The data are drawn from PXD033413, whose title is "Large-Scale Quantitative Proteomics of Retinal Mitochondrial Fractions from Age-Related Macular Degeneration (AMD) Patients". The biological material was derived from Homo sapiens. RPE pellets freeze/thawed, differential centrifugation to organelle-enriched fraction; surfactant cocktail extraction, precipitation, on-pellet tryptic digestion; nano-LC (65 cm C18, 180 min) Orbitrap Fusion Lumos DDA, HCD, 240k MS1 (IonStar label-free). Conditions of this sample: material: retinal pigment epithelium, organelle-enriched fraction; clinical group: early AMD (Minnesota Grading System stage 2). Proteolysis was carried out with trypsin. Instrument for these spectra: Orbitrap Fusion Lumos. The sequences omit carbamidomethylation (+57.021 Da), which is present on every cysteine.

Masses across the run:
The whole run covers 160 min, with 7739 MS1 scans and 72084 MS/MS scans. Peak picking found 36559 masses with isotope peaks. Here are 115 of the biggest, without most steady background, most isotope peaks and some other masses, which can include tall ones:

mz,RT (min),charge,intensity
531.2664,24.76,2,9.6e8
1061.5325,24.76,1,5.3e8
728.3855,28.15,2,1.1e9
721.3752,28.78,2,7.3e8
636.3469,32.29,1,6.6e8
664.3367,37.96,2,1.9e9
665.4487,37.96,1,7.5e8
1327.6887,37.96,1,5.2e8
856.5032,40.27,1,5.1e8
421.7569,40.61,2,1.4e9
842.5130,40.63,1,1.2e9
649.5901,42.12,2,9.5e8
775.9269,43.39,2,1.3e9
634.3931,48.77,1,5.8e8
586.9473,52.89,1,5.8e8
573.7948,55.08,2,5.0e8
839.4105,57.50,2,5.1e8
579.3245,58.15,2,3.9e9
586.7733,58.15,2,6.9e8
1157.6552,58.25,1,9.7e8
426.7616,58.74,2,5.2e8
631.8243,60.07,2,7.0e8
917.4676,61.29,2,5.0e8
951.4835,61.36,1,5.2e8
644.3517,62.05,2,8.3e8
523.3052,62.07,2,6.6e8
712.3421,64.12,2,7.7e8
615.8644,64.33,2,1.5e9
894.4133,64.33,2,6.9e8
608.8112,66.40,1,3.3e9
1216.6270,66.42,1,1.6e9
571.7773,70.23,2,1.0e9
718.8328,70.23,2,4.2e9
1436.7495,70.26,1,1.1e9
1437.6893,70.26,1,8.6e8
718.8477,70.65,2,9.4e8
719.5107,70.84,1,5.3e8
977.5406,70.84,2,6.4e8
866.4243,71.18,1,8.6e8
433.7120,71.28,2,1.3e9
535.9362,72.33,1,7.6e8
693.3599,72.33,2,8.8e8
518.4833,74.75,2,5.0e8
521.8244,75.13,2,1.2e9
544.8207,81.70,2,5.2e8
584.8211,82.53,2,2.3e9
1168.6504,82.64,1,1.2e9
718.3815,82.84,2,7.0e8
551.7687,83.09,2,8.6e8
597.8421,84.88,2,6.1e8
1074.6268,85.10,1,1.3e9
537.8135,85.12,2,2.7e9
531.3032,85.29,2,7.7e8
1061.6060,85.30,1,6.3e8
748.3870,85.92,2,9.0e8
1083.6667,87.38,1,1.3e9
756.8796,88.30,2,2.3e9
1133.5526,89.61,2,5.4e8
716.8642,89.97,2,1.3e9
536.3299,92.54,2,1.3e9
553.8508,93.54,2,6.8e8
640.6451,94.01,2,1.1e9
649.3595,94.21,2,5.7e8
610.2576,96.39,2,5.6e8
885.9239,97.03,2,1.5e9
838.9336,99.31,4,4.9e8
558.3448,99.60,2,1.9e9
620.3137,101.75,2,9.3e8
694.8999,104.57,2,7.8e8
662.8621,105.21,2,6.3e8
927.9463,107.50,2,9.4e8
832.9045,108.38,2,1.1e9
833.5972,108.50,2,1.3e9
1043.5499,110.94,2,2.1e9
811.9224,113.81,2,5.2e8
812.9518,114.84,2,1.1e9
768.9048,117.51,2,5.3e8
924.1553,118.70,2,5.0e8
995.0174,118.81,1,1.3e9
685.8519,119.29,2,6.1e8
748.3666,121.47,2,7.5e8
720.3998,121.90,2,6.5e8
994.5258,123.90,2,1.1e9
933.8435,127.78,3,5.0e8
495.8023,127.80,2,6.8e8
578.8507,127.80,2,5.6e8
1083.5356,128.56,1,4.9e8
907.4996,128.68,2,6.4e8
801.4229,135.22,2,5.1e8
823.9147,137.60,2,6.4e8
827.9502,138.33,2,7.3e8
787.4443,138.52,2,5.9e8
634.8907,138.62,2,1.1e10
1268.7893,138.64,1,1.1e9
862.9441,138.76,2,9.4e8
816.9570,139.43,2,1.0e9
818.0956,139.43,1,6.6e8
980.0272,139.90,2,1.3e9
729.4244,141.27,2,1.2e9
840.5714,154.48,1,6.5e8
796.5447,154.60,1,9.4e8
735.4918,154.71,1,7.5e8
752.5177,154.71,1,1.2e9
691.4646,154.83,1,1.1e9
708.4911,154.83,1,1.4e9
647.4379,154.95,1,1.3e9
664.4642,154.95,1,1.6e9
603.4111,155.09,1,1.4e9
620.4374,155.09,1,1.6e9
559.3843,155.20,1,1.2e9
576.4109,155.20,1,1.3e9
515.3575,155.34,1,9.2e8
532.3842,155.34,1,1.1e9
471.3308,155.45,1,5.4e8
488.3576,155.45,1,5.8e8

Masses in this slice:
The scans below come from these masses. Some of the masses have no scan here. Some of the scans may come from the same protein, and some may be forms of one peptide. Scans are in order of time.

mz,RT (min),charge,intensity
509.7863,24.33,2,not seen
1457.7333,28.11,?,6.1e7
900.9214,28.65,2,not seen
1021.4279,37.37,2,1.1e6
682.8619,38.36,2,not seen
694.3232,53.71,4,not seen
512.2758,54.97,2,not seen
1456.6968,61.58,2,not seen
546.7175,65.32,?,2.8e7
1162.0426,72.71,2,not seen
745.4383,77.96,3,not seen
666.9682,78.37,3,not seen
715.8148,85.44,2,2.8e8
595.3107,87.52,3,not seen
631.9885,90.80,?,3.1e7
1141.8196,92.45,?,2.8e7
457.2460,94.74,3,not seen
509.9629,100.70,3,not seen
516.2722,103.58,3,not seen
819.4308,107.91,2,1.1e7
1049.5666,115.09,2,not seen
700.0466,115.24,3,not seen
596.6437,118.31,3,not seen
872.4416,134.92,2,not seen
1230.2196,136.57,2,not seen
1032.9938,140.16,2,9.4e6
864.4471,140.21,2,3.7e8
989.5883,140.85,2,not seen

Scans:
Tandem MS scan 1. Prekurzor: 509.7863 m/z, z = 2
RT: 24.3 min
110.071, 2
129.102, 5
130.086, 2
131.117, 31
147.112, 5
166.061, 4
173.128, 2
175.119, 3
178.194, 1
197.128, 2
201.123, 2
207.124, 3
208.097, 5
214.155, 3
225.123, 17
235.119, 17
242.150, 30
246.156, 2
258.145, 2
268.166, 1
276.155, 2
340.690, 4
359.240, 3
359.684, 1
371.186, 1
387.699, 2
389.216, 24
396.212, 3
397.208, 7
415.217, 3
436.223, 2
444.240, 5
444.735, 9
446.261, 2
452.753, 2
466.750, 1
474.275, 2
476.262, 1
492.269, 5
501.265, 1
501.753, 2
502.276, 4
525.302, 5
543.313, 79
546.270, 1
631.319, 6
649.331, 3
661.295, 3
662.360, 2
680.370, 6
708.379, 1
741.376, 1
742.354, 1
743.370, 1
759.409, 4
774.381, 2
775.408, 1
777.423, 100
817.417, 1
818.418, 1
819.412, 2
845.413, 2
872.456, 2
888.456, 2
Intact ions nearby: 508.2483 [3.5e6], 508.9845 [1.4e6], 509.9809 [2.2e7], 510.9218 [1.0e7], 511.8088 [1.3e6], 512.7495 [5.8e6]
Peptide: LQPHPGLEK, probability 99%
Matched peaks:
* 110.071 = Imm-H
* 129.102 = y1-H2O
* 130.086 = y1-NH3
* 147.112 = y1
* 207.124 = internal PH-CO
* 214.155 = a2
* 225.123 = b2-NH3
* 235.119 = internal PH
* 242.150 = b2
* 258.145 = y2-H2O
* 268.166 = internal PGL
* 276.155 = y2
* 340.690 = y6^2
* 389.216 = y7^2
* 397.208 = internal PGLE
* 444.240 = y8-H2O^2
* 444.735 = y8-NH3^2
* 446.261 = y4
* 476.262 = b4
* 502.276 = internal PHPGL
* 525.302 = y5-H2O
* 543.313 = y5
* 631.319 = internal PHPGLE
* 662.360 = y6-H2O
* 680.370 = y6
* 759.409 = y7-H2O
* 777.423 = y7
* 872.456 = b8
* 888.456 = y8-NH3

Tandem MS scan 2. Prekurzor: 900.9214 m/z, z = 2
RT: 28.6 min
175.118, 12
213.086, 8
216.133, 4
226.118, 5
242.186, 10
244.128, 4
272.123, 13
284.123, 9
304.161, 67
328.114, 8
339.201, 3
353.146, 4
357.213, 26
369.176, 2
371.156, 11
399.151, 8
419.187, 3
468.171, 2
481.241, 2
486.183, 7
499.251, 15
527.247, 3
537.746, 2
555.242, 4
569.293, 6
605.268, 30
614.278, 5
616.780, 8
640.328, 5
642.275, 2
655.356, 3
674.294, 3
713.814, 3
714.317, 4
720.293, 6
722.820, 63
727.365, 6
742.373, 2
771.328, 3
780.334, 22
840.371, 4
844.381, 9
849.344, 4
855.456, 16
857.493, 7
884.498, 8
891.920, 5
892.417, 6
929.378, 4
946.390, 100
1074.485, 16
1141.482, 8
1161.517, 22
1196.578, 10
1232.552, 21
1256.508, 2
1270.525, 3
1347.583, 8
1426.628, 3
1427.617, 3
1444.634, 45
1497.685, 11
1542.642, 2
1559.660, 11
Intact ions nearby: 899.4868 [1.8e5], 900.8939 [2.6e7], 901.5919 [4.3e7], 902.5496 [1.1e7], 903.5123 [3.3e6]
Peptide: IKDPDASKPEDWDER, probability 99%
Matched peaks:
* 175.118 = y1
* 213.086 = internal DP
* 216.133 = internal SK
* 242.186 = b2
* 244.128 = internal KD
* 284.123 = internal PDA
* 304.161 = y2
* 328.114 = internal DPD
* 339.201 = b3-H2O
* 357.213 = b3
* 371.156 = internal PDAS
* 399.151 = internal DPDA
* 419.187 = y3
* 499.251 = internal PDASK
* 537.746 = y8^2
* 569.293 = b5
* 605.268 = y4
* 616.780 = y10^2
* 640.328 = b6
* 674.294 = y11^2
* 713.814 = y12-H2O^2
* 714.317 = y12-H2O^2 isotope
* 720.293 = y5
* 722.820 = y12^2
* 727.365 = b7
* 771.328 = y13-H2O^2
* 780.334 = y13^2
* 844.381 = y14^2
* 849.344 = y6
* 855.456 = b8
* 891.920 = precursor-H2O^2
* 892.417 = precursor-NH3^2
* 946.390 = y7
* 1074.485 = y8
* 1161.517 = y9
* 1196.578 = b11
* 1232.552 = y10
* 1347.583 = y11
* 1426.628 = y12-H2O
* 1427.617 = y12-NH3
* 1444.634 = y12
* 1497.685 = b13
* 1542.642 = y13-NH3
* 1559.660 = y13

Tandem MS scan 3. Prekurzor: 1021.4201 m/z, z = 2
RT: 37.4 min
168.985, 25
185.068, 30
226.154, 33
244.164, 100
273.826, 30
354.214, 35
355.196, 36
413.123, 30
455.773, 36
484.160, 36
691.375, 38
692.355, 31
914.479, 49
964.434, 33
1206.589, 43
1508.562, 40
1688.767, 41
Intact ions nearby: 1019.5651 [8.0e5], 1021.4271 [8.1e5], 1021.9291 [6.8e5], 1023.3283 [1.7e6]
Peptide: ACHDQETCSFDGVYQPK, probability 60%
Matched peaks:
* 226.154 = y2-H2O
* 244.164 = y2
* 354.214 = y3-H2O
* 355.196 = y3-NH3
* 413.123 = internal CHD
* 484.160 = b4
* 691.375 = y6

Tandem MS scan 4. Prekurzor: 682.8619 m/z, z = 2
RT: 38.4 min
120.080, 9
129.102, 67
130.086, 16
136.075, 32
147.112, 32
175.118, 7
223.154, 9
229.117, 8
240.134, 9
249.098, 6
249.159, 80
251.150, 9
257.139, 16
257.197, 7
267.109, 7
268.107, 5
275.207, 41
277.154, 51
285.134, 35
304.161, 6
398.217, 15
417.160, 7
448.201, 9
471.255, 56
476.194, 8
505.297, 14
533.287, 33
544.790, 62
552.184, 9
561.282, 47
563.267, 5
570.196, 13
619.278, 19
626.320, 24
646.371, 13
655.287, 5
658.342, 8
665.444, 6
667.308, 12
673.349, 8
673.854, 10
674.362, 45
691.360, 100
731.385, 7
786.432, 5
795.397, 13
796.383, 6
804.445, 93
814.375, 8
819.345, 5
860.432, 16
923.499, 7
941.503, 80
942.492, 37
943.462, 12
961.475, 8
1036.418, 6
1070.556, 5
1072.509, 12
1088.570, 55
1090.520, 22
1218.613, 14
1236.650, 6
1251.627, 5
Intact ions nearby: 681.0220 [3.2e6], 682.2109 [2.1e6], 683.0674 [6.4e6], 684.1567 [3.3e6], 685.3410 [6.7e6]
Peptide: LYFHIGETEKK, probability 99%
Matched peaks:
* 120.080 = Imm-F
* 129.102 = y1-H2O
* 130.086 = y1-NH3
* 136.075 = Imm-Y
* 147.112 = y1
* 223.154 = internal HI-CO
* 249.159 = a2
* 251.150 = internal HI
* 257.139 = internal FH-CO
* 257.197 = y2-H2O
* 275.207 = y2
* 277.154 = b2
* 285.134 = internal FH
* 398.217 = internal FHI
* 417.160 = internal GETE
* 471.255 = y8^2
* 505.297 = y4
* 533.287 = a4
* 544.790 = y9^2
* 561.282 = b4
* 626.320 = y10^2
* 646.371 = a5
* 673.349 = y6-H2O
* 673.854 = precursor-H2O^2
* 674.362 = b5
* 691.360 = y6
* 731.385 = b6
* 786.432 = y7-H2O
* 804.445 = y7
* 860.432 = b7
* 923.499 = y8-H2O
* 941.503 = y8
* 943.462 = b8-H2O
* 961.475 = b8
* 1070.556 = y9-H2O
* 1072.509 = b9-H2O
* 1088.570 = y9
* 1090.520 = b9
* 1218.613 = b10
* 1251.627 = y10

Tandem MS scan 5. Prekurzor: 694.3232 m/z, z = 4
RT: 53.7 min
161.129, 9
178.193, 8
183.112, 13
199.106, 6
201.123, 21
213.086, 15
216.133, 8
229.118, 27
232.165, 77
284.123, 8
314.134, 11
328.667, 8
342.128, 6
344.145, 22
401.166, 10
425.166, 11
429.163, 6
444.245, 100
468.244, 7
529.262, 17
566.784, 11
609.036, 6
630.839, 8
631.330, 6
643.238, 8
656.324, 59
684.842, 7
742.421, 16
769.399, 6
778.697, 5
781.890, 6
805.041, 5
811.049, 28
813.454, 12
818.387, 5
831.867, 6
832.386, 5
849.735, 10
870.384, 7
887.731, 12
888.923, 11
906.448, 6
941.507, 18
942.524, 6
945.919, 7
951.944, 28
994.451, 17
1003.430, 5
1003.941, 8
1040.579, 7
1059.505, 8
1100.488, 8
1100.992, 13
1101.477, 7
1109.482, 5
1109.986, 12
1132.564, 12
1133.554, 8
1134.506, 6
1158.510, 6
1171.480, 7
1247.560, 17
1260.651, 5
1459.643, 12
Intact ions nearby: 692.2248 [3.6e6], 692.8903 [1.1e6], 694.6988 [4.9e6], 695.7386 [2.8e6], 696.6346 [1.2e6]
Peptide: unassigned

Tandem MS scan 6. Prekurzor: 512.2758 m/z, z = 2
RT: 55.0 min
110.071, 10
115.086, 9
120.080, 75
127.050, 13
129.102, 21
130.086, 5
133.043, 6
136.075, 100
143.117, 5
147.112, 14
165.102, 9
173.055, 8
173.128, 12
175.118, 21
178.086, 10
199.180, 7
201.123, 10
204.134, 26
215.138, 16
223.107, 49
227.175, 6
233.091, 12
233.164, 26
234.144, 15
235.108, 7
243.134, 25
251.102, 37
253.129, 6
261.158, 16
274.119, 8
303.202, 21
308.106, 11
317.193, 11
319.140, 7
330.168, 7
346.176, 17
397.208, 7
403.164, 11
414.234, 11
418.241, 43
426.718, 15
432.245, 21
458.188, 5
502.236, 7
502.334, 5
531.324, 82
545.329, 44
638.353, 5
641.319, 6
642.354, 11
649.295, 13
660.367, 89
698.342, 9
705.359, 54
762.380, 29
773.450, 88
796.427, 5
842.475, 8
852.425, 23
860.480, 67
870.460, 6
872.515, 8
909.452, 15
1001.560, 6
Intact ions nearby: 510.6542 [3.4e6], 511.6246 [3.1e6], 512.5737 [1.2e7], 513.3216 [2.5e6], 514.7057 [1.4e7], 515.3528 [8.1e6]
Peptide: YSLELTAAR, probability 99%
Matched peaks:
* 136.075 = Imm-Y
* 173.128 = internal SL-CO
* 175.118 = y1
* 201.123 = internal SL
* 215.138 = internal LT
* 223.107 = a2
* 233.091 = b2-H2O
* 243.134 = internal LE
* 251.102 = b2
* 317.193 = y3
* 330.168 = internal SLE
* 346.176 = b3-H2O
* 418.241 = y4
* 531.324 = y5
* 642.354 = y6-H2O
* 660.367 = y6
* 773.450 = y7
* 842.475 = y8-H2O
* 860.480 = y8

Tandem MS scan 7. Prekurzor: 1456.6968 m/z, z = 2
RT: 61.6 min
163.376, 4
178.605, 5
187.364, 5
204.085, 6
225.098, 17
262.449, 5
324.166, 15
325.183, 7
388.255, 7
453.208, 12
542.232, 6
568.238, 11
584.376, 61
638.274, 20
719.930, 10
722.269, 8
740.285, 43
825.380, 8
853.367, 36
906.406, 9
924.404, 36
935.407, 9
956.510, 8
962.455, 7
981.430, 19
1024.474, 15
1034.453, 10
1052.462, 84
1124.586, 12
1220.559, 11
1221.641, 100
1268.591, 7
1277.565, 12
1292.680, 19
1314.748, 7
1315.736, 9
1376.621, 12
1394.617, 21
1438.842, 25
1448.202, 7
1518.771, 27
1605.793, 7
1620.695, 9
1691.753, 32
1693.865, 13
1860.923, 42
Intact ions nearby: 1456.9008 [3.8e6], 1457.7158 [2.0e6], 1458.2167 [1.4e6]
Peptide: SHVEDGDIAGAPASSPEAPPAEQDPVQLK, probability 99%
Matched peaks:
* 225.098 = b2
* 324.166 = b3
* 388.255 = y3
* 453.208 = b4
* 568.238 = b5
* 584.376 = y5
* 638.274 = internal PPAEQD
* 722.269 = b7-H2O
* 740.285 = b7
* 853.367 = b8
* 906.406 = b9-H2O
* 924.404 = b9
* 956.510 = y8
* 981.430 = b10
* 1024.474 = a11
* 1034.453 = b11-H2O
* 1052.462 = b11
* 1124.586 = y10
* 1220.559 = b13
* 1221.641 = y11
* 1292.680 = y12
* 1376.621 = b15-H2O
* 1394.617 = b15
* 1448.202 = precursor-NH3^2
* 1518.771 = y14
* 1605.793 = y15
* 1620.695 = b17
* 1691.753 = b18
* 1860.923 = y18

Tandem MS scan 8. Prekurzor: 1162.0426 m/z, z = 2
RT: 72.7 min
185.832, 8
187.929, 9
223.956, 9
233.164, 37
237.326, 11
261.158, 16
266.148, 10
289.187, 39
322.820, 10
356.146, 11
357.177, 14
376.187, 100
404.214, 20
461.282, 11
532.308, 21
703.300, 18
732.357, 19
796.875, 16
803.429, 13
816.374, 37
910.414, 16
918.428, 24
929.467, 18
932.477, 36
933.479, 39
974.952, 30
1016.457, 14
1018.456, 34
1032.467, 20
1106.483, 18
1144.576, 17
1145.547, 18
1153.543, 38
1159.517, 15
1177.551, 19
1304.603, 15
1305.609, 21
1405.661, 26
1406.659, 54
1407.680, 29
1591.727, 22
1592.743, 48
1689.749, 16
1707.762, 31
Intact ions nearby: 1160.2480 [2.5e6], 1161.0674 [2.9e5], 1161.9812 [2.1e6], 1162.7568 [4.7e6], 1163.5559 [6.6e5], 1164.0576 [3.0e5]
Peptide: IFDLQDWTQEDERDKDAAK, probability 99%
Matched peaks:
* 233.164 = a2
* 261.158 = b2
* 289.187 = y3
* 357.177 = internal DLQ
* 376.187 = b3
* 404.214 = y4
* 532.308 = y5
* 732.357 = b6
* 803.429 = y7
* 918.428 = b7
* 932.477 = y8
* 933.479 = y8 isotope
* 1153.543 = precursor-NH3^2
* 1159.517 = y10-NH3
* 1304.603 = y11
* 1305.609 = y11 isotope
* 1405.661 = y12
* 1591.727 = y13
* 1689.749 = y14-NH3

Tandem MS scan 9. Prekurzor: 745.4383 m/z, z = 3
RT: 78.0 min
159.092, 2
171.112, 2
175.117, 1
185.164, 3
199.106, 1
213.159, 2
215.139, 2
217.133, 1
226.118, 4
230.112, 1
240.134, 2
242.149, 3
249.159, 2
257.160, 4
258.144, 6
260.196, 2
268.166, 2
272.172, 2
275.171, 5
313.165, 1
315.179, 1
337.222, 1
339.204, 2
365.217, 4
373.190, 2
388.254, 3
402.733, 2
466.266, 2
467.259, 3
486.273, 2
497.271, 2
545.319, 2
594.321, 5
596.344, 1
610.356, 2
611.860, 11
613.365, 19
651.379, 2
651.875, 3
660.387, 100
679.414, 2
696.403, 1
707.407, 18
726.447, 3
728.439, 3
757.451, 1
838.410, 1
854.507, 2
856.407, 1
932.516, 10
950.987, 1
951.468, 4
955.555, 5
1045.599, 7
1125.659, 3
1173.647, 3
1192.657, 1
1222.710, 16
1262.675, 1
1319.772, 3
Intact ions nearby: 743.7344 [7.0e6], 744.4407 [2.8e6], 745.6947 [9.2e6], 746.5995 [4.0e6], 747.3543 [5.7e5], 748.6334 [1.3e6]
Peptide: LTHLKDLIAWQIPFLGAGIK, probability 80%
Matched peaks:
* 159.092 = Imm-W
* 171.112 = internal LG
* 215.139 = b2
* 242.149 = internal QI
* 260.196 = y2
* 339.204 = internal QIP
* 388.254 = y4
* 402.733 = b7-NH3^2
* 486.273 = internal QIPF
* 596.344 = b10^2
* 651.379 = b11-H2O^2
* 651.875 = b11-NH3^2
* 660.387 = b11^2
* 707.407 = y13^2
* 1319.772 = b11

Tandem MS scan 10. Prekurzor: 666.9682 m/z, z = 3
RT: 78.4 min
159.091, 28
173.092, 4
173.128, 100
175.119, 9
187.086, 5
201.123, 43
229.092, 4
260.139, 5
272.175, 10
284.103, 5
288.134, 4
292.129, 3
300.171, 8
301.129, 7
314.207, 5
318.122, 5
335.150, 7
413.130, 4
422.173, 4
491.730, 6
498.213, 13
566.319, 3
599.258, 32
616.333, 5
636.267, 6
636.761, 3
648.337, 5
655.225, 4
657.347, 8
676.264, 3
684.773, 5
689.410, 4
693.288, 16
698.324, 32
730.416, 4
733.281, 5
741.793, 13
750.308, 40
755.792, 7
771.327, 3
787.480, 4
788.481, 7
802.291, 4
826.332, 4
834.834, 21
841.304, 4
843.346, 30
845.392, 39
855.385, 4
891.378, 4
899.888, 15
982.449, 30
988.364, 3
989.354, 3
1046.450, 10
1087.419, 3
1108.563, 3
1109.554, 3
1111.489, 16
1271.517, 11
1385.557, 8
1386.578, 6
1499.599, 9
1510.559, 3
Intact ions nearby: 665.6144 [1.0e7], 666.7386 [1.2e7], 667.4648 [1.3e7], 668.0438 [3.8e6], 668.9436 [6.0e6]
Peptide: SLLWNNCEHFVTYCR, probability 99%
Matched peaks:
* 159.091 = Imm-W
* 173.128 = a2
* 175.119 = y1
* 201.123 = b2
* 229.092 = internal NN
* 272.175 = internal LW-CO
* 300.171 = internal LW
* 301.129 = internal WN
* 314.207 = b3
* 318.122 = y2-NH3
* 335.150 = y2
* 491.730 = y7^2
* 498.213 = y3
* 599.258 = y4
* 636.267 = y9^2
* 684.773 = y10-NH3^2
* 693.288 = y10^2
* 698.324 = y5
* 741.793 = y11-NH3^2
* 750.308 = y11^2
* 834.834 = y12-NH3^2
* 843.346 = y12^2
* 845.392 = y6
* 891.378 = y13-NH3^2
* 899.888 = y13^2
* 982.449 = y7
* 1111.489 = y8
* 1271.517 = y9
* 1385.557 = y10
* 1499.599 = y11

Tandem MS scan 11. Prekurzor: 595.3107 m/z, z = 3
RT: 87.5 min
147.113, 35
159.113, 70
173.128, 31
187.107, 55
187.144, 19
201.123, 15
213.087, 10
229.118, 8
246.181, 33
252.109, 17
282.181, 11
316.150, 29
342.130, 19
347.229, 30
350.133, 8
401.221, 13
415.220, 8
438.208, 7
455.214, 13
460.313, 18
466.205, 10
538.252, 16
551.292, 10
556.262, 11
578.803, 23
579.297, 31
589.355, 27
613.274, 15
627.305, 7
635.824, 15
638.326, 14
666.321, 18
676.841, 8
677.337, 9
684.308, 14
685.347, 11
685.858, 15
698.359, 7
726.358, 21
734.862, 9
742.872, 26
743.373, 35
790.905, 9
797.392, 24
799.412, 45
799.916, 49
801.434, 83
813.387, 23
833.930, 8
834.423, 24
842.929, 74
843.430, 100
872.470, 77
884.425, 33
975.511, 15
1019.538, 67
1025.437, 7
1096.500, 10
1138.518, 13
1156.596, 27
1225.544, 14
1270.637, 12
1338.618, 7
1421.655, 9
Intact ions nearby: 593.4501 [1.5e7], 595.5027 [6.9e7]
Peptide: VSLDVNHFAPDELTVK, probability 99%
Matched peaks:
* 147.113 = y1
* 159.113 = a2
* 173.128 = internal SL-CO
* 187.107 = b2
* 201.123 = internal SL
* 213.087 = internal PD
* 229.118 = internal LD
* 246.181 = y2
* 252.109 = internal NH
* 282.181 = b3-H2O
* 316.150 = internal SLD
* 342.130 = internal PDE
* 347.229 = y3
* 401.221 = y7^2
* 415.220 = b4
* 455.214 = internal PDEL
* 460.313 = y4
* 466.205 = internal DVNH
* 556.262 = internal PDELT
* 578.803 = y10^2
* 589.355 = y5
* 627.305 = y11-NH3^2
* 635.824 = y11^2
* 676.841 = y12-NH3^2
* 677.337 = y12-NH3^2 isotope
* 742.872 = y13^2
* 743.373 = y13^2 isotope
* 790.905 = y14-NH3^2
* 799.412 = y14^2
* 799.916 = y14^2 isotope
* 801.434 = y7
* 833.930 = y15-H2O^2
* 834.423 = y15-NH3^2
* 842.929 = y15^2
* 843.430 = y15^2 isotope
* 872.470 = y8
* 1019.538 = y9
* 1156.596 = y10
* 1270.637 = y11

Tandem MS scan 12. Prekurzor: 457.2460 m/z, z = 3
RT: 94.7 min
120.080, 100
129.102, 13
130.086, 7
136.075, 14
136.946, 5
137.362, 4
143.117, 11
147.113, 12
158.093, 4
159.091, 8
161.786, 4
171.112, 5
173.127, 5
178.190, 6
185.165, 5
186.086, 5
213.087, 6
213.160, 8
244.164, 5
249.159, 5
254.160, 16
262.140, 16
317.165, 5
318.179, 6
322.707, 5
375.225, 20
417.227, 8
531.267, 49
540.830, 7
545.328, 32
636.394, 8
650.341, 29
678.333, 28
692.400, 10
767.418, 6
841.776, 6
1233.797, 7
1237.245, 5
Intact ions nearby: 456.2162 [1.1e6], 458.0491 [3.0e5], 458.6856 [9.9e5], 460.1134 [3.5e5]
Peptide: RPYNFFGILDK, probability 99%
Matched peaks:
* 120.080 = Imm-F
* 129.102 = y1-H2O
* 130.086 = y1-NH3
* 136.075 = Imm-Y
* 143.117 = internal GI-CO
* 147.113 = y1
* 171.112 = internal GI
* 254.160 = b2
* 262.140 = y2
* 318.179 = internal FGI
* 375.225 = y3
* 417.227 = b3
* 531.267 = b4
* 545.328 = y5
* 650.341 = a5
* 678.333 = b5
* 692.400 = y6

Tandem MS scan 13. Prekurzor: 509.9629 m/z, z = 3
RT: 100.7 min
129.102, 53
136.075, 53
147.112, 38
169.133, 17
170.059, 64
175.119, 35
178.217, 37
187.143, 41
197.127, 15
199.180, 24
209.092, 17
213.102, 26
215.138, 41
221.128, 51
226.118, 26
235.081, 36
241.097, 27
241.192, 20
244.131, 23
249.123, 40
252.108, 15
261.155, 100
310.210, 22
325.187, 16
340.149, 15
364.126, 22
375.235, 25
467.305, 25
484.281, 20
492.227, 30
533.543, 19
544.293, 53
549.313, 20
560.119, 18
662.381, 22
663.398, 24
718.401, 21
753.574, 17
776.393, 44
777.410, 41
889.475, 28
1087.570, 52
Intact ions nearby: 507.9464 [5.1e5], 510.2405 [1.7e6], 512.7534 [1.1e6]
Peptide: LTLLPTLYEIHSK, probability 99%
Matched peaks:
* 129.102 = y1-H2O
* 136.075 = Imm-Y
* 147.112 = y1
* 187.143 = a2
* 197.127 = b2-H2O
* 215.138 = b2
* 310.210 = b3-H2O
* 484.281 = y4
* 544.293 = y9^2
* 776.393 = y6
* 889.475 = y7
* 1087.570 = y9

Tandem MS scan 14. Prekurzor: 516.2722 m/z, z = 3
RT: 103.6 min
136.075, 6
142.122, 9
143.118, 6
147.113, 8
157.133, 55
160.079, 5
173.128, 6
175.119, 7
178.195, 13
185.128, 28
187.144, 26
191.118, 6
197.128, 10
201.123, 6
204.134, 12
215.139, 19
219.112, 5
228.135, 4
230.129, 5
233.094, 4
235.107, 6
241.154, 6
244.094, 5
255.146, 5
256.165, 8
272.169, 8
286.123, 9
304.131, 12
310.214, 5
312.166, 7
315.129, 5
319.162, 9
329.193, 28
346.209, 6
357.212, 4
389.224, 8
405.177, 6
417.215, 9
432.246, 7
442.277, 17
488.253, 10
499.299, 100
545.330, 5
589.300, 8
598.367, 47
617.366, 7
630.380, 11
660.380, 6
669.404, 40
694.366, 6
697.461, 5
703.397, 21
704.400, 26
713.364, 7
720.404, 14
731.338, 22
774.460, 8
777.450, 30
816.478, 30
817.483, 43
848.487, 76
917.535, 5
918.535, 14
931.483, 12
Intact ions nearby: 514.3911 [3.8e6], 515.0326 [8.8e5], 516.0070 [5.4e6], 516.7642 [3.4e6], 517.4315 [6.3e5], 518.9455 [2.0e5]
Peptide: MTALAQDFAVGLGPR, probability 99%
Matched peaks:
* 175.119 = y1
* 228.135 = internal AVG
* 233.094 = b2
* 255.146 = y2-NH3
* 256.165 = internal ALA
* 272.169 = y2
* 286.123 = b3-H2O
* 304.131 = b3
* 312.166 = y3-NH3
* 315.129 = internal AQD
* 329.193 = y3
* 357.212 = internal TALA
* 389.224 = a4
* 417.215 = b4
* 442.277 = y4
* 488.253 = b5
* 499.299 = y5
* 598.367 = y6
* 669.404 = y7
* 731.338 = b7
* 816.478 = y8
Apparently also in the isolation window: LTLSALLDGK [z=2] - y1 147.113, y2 204.134, b2 215.139, y3 319.162, y4 432.246, y5 545.330, y7 703.397, y9 917.535

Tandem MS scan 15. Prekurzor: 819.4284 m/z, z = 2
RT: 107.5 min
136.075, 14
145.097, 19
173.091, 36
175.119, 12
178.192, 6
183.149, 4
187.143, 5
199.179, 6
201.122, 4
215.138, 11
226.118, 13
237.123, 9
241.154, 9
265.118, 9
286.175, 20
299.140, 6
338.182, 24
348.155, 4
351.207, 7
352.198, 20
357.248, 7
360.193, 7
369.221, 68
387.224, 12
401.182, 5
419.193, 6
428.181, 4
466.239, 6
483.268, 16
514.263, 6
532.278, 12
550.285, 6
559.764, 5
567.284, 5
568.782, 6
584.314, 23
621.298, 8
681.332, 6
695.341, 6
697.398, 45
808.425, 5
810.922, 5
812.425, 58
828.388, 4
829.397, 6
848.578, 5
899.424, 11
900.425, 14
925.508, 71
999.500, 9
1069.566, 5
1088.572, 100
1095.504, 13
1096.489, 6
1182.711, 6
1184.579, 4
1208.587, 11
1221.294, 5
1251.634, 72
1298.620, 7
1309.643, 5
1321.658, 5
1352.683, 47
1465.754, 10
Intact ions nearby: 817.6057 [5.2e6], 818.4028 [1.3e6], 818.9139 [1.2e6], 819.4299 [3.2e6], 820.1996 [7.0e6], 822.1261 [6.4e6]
Peptide: TALTYYLDITNPPR, probability 99%
Matched peaks:
* 136.075 = Imm-Y
* 145.097 = a2
* 173.091 = b2
* 175.119 = y1
* 187.143 = internal LT-CO
* 215.138 = internal LT
* 237.123 = internal TY-CO
* 265.118 = internal TY
* 286.175 = b3
* 352.198 = y3-NH3
* 369.221 = y3
* 387.224 = b4
* 428.181 = internal TYY
* 466.239 = y4-NH3
* 483.268 = y4
* 532.278 = b5-H2O
* 550.285 = b5
* 567.284 = y5-NH3
* 584.314 = y5
* 695.341 = b6-H2O
* 697.398 = y6
* 808.425 = b7-H2O
* 810.922 = precursor-NH3^2
* 812.425 = y7
* 925.508 = y8
* 1088.572 = y9
* 1251.634 = y10
* 1352.683 = y11
* 1465.754 = y12

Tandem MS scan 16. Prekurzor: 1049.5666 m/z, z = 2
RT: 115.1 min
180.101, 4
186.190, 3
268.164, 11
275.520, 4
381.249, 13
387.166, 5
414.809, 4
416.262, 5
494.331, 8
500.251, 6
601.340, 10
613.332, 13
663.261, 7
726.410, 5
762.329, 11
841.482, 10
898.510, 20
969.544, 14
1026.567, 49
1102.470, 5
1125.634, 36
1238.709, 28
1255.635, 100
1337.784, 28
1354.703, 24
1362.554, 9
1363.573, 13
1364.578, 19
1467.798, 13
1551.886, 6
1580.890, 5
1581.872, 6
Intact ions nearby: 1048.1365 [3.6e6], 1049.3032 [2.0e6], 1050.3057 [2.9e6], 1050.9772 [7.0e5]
Peptide: SYPGLLIVPQSVQDNALQR, probability 90%
Matched peaks:
* 268.164 = internal PGL
* 381.249 = internal PGLL
* 387.166 = b4-H2O
* 416.262 = y3
* 494.331 = internal PGLLI
* 500.251 = b5-H2O
* 601.340 = y5
* 613.332 = b6-H2O
* 726.410 = b7-H2O
* 1255.635 = y11
* 1354.703 = y12
* 1467.798 = y13
* 1580.890 = y14

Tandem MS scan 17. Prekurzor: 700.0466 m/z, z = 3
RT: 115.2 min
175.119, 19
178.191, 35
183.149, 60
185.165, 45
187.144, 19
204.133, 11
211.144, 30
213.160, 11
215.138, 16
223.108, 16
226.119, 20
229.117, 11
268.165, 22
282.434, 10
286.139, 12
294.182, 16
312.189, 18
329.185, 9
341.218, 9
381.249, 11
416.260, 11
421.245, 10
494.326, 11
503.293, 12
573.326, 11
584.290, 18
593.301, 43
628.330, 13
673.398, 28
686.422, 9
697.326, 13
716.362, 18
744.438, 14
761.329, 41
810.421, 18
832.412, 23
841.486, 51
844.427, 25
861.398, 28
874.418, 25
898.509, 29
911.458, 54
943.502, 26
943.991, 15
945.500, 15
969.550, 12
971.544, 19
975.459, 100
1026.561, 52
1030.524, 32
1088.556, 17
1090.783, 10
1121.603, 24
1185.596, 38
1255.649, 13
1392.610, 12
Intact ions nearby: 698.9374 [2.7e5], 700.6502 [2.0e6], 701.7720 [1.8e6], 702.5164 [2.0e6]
Peptide: SYPGLLIVPQSVQDNALQR, probability 90%
Matched peaks:
* 175.119 = y1
* 223.108 = a2
* 416.260 = y3
* 628.330 = y11^2
* 716.362 = y6
* 744.438 = b7
* 844.427 = y7
* 943.502 = y8
* 1030.524 = y9
* 1255.649 = y11
Apparently also in the isolation window: LTPITIFM[Oxidation]EYR [z=2] - b2 215.138, b3 312.189, y5 761.329, y6 874.418, y7 975.459, y9 1185.596

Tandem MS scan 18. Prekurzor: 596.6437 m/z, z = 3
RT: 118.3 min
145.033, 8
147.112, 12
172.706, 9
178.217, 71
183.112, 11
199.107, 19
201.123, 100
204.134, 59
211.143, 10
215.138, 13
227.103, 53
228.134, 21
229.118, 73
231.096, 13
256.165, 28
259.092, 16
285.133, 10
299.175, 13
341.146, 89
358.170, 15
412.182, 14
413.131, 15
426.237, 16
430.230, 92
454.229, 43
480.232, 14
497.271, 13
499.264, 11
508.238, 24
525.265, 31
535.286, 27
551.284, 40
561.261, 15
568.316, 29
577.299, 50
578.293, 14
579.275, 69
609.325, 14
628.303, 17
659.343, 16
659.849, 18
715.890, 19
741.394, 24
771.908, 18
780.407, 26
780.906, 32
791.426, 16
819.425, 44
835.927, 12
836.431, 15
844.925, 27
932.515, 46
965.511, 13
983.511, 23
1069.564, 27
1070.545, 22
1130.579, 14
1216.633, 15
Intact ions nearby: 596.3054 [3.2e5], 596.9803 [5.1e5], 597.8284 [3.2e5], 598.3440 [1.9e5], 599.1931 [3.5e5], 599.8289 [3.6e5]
Peptide: VEELTFHLLEFPEGK, probability 99%
Matched peaks:
* 147.112 = y1
* 199.107 = internal PE-CO
* 201.123 = a2
* 204.134 = y2
* 215.138 = internal LT
* 227.103 = internal PE
* 229.118 = b2
* 231.096 = internal EE-CO
* 259.092 = internal EE
* 285.133 = internal FH
* 430.230 = y4
* 499.264 = internal LTFH
* 535.286 = y9^2
* 577.299 = y5
* 659.343 = y11^2
* 659.849 = y11^2 isotope
* 715.890 = y12^2
* 780.407 = y13^2
* 780.906 = y13^2 isotope
* 819.425 = y7
* 835.927 = y14-H2O^2
* 836.431 = y14-H2O^2 isotope
* 844.925 = y14^2
* 932.515 = y8
* 1069.564 = y9
* 1216.633 = y10

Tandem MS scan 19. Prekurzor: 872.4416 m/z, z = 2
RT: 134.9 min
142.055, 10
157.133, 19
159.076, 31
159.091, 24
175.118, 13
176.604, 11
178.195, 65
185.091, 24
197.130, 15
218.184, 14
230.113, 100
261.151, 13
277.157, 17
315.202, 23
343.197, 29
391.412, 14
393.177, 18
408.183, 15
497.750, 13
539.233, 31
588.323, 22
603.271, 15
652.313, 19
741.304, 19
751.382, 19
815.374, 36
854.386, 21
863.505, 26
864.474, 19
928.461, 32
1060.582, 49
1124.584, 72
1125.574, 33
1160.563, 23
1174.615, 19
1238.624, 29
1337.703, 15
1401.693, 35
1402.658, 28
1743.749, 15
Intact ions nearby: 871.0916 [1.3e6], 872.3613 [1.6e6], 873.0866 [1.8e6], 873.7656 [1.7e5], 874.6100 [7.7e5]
Peptide: SAAIYNPVIYIMM[Oxidation]NK, probability 90%; else SAAIYNPVIYIM[Oxidation]MNK, probability 10%
These differ only in where the modification sits.
Matched peaks (top candidate):
* 159.076 = b2
* 197.130 = internal PV
* 230.113 = b3
* 261.151 = y2
* 277.157 = internal IY
* 315.202 = a4
* 343.197 = b4
* 539.233 = y4
* 603.271 = b6-NH3
* 652.313 = y5
* 751.382 = y6-CH4SO
* 815.374 = y6
* 928.461 = y7
* 1060.582 = y9-CH4SO
* 1124.584 = y9
* 1238.624 = y10
* 1401.693 = y11

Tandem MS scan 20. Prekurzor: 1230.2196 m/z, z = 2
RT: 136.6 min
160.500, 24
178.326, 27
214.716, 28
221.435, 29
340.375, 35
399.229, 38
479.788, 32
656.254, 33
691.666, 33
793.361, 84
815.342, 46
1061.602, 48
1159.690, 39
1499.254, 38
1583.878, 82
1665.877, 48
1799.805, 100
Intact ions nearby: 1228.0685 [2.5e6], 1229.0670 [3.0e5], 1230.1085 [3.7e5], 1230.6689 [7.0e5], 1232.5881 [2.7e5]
Peptide: none found

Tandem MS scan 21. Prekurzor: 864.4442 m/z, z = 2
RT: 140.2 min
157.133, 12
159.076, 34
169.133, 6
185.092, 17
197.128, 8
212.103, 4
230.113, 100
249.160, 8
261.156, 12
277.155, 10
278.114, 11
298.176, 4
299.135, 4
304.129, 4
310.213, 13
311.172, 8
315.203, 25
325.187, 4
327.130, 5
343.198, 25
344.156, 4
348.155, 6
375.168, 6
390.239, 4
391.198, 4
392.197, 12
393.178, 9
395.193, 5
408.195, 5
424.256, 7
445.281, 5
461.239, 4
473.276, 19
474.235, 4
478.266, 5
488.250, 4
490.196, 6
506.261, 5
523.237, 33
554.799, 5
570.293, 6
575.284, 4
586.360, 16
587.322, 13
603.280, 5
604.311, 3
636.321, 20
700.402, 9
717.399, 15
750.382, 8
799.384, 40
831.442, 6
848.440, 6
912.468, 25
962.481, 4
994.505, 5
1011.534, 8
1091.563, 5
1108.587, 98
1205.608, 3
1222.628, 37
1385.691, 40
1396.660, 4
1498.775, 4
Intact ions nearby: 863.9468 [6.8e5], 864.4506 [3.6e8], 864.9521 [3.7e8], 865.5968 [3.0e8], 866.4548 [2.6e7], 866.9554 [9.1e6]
Against scan 19, the neutral mass is about 15.99 Da lighter. Shared peaks include scan 19's b2, b3, b4 and y2. Moved by the same mass: scan 19's y4 to 523.237, y5 to 636.321, y6 to 799.384, y7 to 912.468, y9 to 1108.587.
Peptide: SAAIYNPVIYIMMNK, probability 99%
Matched peaks:
* 159.076 = b2
* 169.133 = internal PV-CO
* 197.128 = internal PV
* 212.103 = b3-H2O
* 230.113 = b3
* 249.160 = internal IY-CO
* 261.156 = y2
* 277.155 = internal IY
* 278.114 = internal YN
* 310.213 = internal PVI
* 311.172 = internal NPV
* 315.203 = a4
* 325.187 = b4-H2O
* 343.198 = b4
* 375.168 = y3-NH3
* 390.239 = internal IYI
* 391.198 = internal IYN
* 392.197 = y3
* 408.195 = internal YIM
* 424.256 = internal NPVI
* 473.276 = internal PVIY
* 474.235 = internal YNPV
* 478.266 = a5
* 488.250 = b5-H2O
* 506.261 = b5
* 523.237 = y4
* 554.799 = y9^2
* 586.360 = internal PVIYI
* 603.280 = b6-NH3
* 636.321 = y5
* 717.399 = internal PVIYIM
* 799.384 = y6
* 912.468 = y7
* 994.505 = y8-NH3
* 1011.534 = y8
* 1091.563 = y9-NH3
* 1108.587 = y9
* 1205.608 = y10-NH3
* 1222.628 = y10
* 1385.691 = y11
* 1498.775 = y12

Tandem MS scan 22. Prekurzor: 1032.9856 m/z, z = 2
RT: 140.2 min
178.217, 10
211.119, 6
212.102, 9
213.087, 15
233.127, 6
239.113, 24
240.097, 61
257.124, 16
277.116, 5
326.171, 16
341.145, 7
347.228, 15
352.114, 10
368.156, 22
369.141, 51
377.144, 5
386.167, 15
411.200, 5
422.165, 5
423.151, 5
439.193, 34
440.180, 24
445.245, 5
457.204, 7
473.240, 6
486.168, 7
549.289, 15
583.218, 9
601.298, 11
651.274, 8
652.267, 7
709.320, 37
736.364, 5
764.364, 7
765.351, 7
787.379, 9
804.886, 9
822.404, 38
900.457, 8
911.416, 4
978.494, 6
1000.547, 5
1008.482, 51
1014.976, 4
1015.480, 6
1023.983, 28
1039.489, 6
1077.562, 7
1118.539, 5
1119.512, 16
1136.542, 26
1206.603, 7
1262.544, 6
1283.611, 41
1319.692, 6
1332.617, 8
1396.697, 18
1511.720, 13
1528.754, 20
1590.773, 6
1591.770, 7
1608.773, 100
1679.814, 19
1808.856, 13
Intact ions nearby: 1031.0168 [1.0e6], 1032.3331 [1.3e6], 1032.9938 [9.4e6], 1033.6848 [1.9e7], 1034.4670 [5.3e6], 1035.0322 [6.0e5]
Peptide: QQEAPDLFQWLCSDSLK, probability 99%
Matched peaks:
* 213.087 = internal PD
* 239.113 = b2-H2O
* 240.097 = b2-NH3
* 257.124 = b2
* 326.171 = internal PDL
* 347.228 = y3
* 368.156 = b3-H2O
* 369.141 = b3-NH3
* 386.167 = b3
* 439.193 = b4-H2O
* 440.180 = b4-NH3
* 457.204 = b4
* 473.240 = internal PDLF
* 549.289 = y5
* 601.298 = internal PDLFQ
* 651.274 = b6-H2O
* 709.320 = y6
* 764.364 = b7-H2O
* 787.379 = internal PDLFQW
* 804.886 = y13^2
* 822.404 = y7
* 1008.482 = y8
* 1023.983 = precursor-H2O^2
* 1039.489 = b9-H2O
* 1118.539 = y9-H2O
* 1119.512 = y9-NH3
* 1136.542 = y9
* 1283.611 = y10
* 1396.697 = y11
* 1511.720 = y12
* 1590.773 = y13-H2O
* 1591.770 = y13-H2O isotope
* 1608.773 = y13
* 1679.814 = y14
* 1808.856 = y15

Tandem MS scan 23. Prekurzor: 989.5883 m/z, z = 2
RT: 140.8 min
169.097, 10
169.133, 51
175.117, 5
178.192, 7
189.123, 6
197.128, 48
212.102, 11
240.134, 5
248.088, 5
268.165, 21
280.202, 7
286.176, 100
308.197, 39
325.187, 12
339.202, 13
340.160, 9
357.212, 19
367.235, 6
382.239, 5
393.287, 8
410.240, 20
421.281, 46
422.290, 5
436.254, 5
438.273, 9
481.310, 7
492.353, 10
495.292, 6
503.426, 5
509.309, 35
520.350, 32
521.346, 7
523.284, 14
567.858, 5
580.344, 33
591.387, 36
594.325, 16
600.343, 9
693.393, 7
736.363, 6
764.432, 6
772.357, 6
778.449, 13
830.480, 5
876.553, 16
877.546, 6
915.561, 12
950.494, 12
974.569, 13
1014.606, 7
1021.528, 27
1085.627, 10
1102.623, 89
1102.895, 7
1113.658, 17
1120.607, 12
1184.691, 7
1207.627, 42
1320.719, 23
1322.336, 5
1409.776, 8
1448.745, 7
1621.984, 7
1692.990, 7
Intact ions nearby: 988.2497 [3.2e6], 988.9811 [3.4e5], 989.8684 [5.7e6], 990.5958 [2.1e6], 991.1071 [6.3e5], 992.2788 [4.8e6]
Peptide: APAVAVAPTPVQPPIIVAPVA, probability 99%
Matched peaks:
* 169.097 = b2
* 189.123 = y2
* 240.134 = b3
* 268.165 = y3-H2O
* 286.176 = y3
* 308.197 = internal PPI
* 325.187 = internal PVQ
* 339.202 = b4
* 357.212 = y4
* 367.235 = internal VAPV
* 410.240 = b5
* 421.281 = internal PPII
* 436.254 = internal QPPI
* 438.273 = internal PAVAV
* 481.310 = a6
* 509.309 = b6
* 520.350 = internal PPIIV
* 523.284 = internal PTPVQ
* 580.344 = b7
* 591.387 = internal PPIIVA
* 778.449 = b9
* 876.553 = y9
* 974.569 = b11
* 1102.623 = b12
* 1692.990 = b18

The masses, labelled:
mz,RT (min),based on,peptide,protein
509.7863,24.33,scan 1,LQPHPGLEK,MLEC
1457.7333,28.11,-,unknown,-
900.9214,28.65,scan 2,IKDPDASKPEDWDER,CALR
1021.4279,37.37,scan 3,ACHDQETCSFDGVYQPK (uncertain),"ENTPD3, if the peptide is right"
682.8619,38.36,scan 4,LYFHIGETEKK,TMED9
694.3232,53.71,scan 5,unknown,-
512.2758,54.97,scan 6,YSLELTAAR,SPATA20
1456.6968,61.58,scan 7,SHVEDGDIAGAPASSPEAPPAEQDPVQLK,RRBP1
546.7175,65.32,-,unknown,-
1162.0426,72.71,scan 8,IFDLQDWTQEDERDKDAAK,SUCLA2
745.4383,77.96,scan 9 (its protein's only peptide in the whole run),LTHLKDLIAWQIPFLGAGIK (uncertain),"DOCK2, if the peptide is right (rests on one peptide)"
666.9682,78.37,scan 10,SLLWNNCEHFVTYCR,LRAT
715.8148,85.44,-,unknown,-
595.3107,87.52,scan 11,VSLDVNHFAPDELTVK,HSPB1
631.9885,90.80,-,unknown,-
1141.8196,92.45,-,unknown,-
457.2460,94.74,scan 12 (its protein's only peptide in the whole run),RPYNFFGILDK,TMEM62 (rests on one peptide)
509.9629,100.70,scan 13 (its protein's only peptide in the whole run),LTLLPTLYEIHSK,RNF180 (rests on one peptide)
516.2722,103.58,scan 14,MTALAQDFAVGLGPR,CPT1A
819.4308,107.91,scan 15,TALTYYLDITNPPR,POR
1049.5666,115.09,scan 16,SYPGLLIVPQSVQDNALQR,SBF1
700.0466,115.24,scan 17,SYPGLLIVPQSVQDNALQR,SBF1
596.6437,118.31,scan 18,VEELTFHLLEFPEGK,PNPLA8
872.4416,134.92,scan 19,SAAIYNPVIYIMM[Oxidation]NK (site uncertain),RHO
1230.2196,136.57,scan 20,unknown,-
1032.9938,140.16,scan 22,QQEAPDLFQWLCSDSLK,CRELD1
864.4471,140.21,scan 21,SAAIYNPVIYIMMNK,RHO
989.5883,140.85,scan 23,APAVAVAPTPVQPPIIVAPVA,RRBP1

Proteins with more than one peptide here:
- Scans 7 and 23: 2 peptides of Ribosome-binding protein 1 (RRBP1, Q9P2E9). These scans cover residues 102-122 and 1263-1291 of its 1410 residues.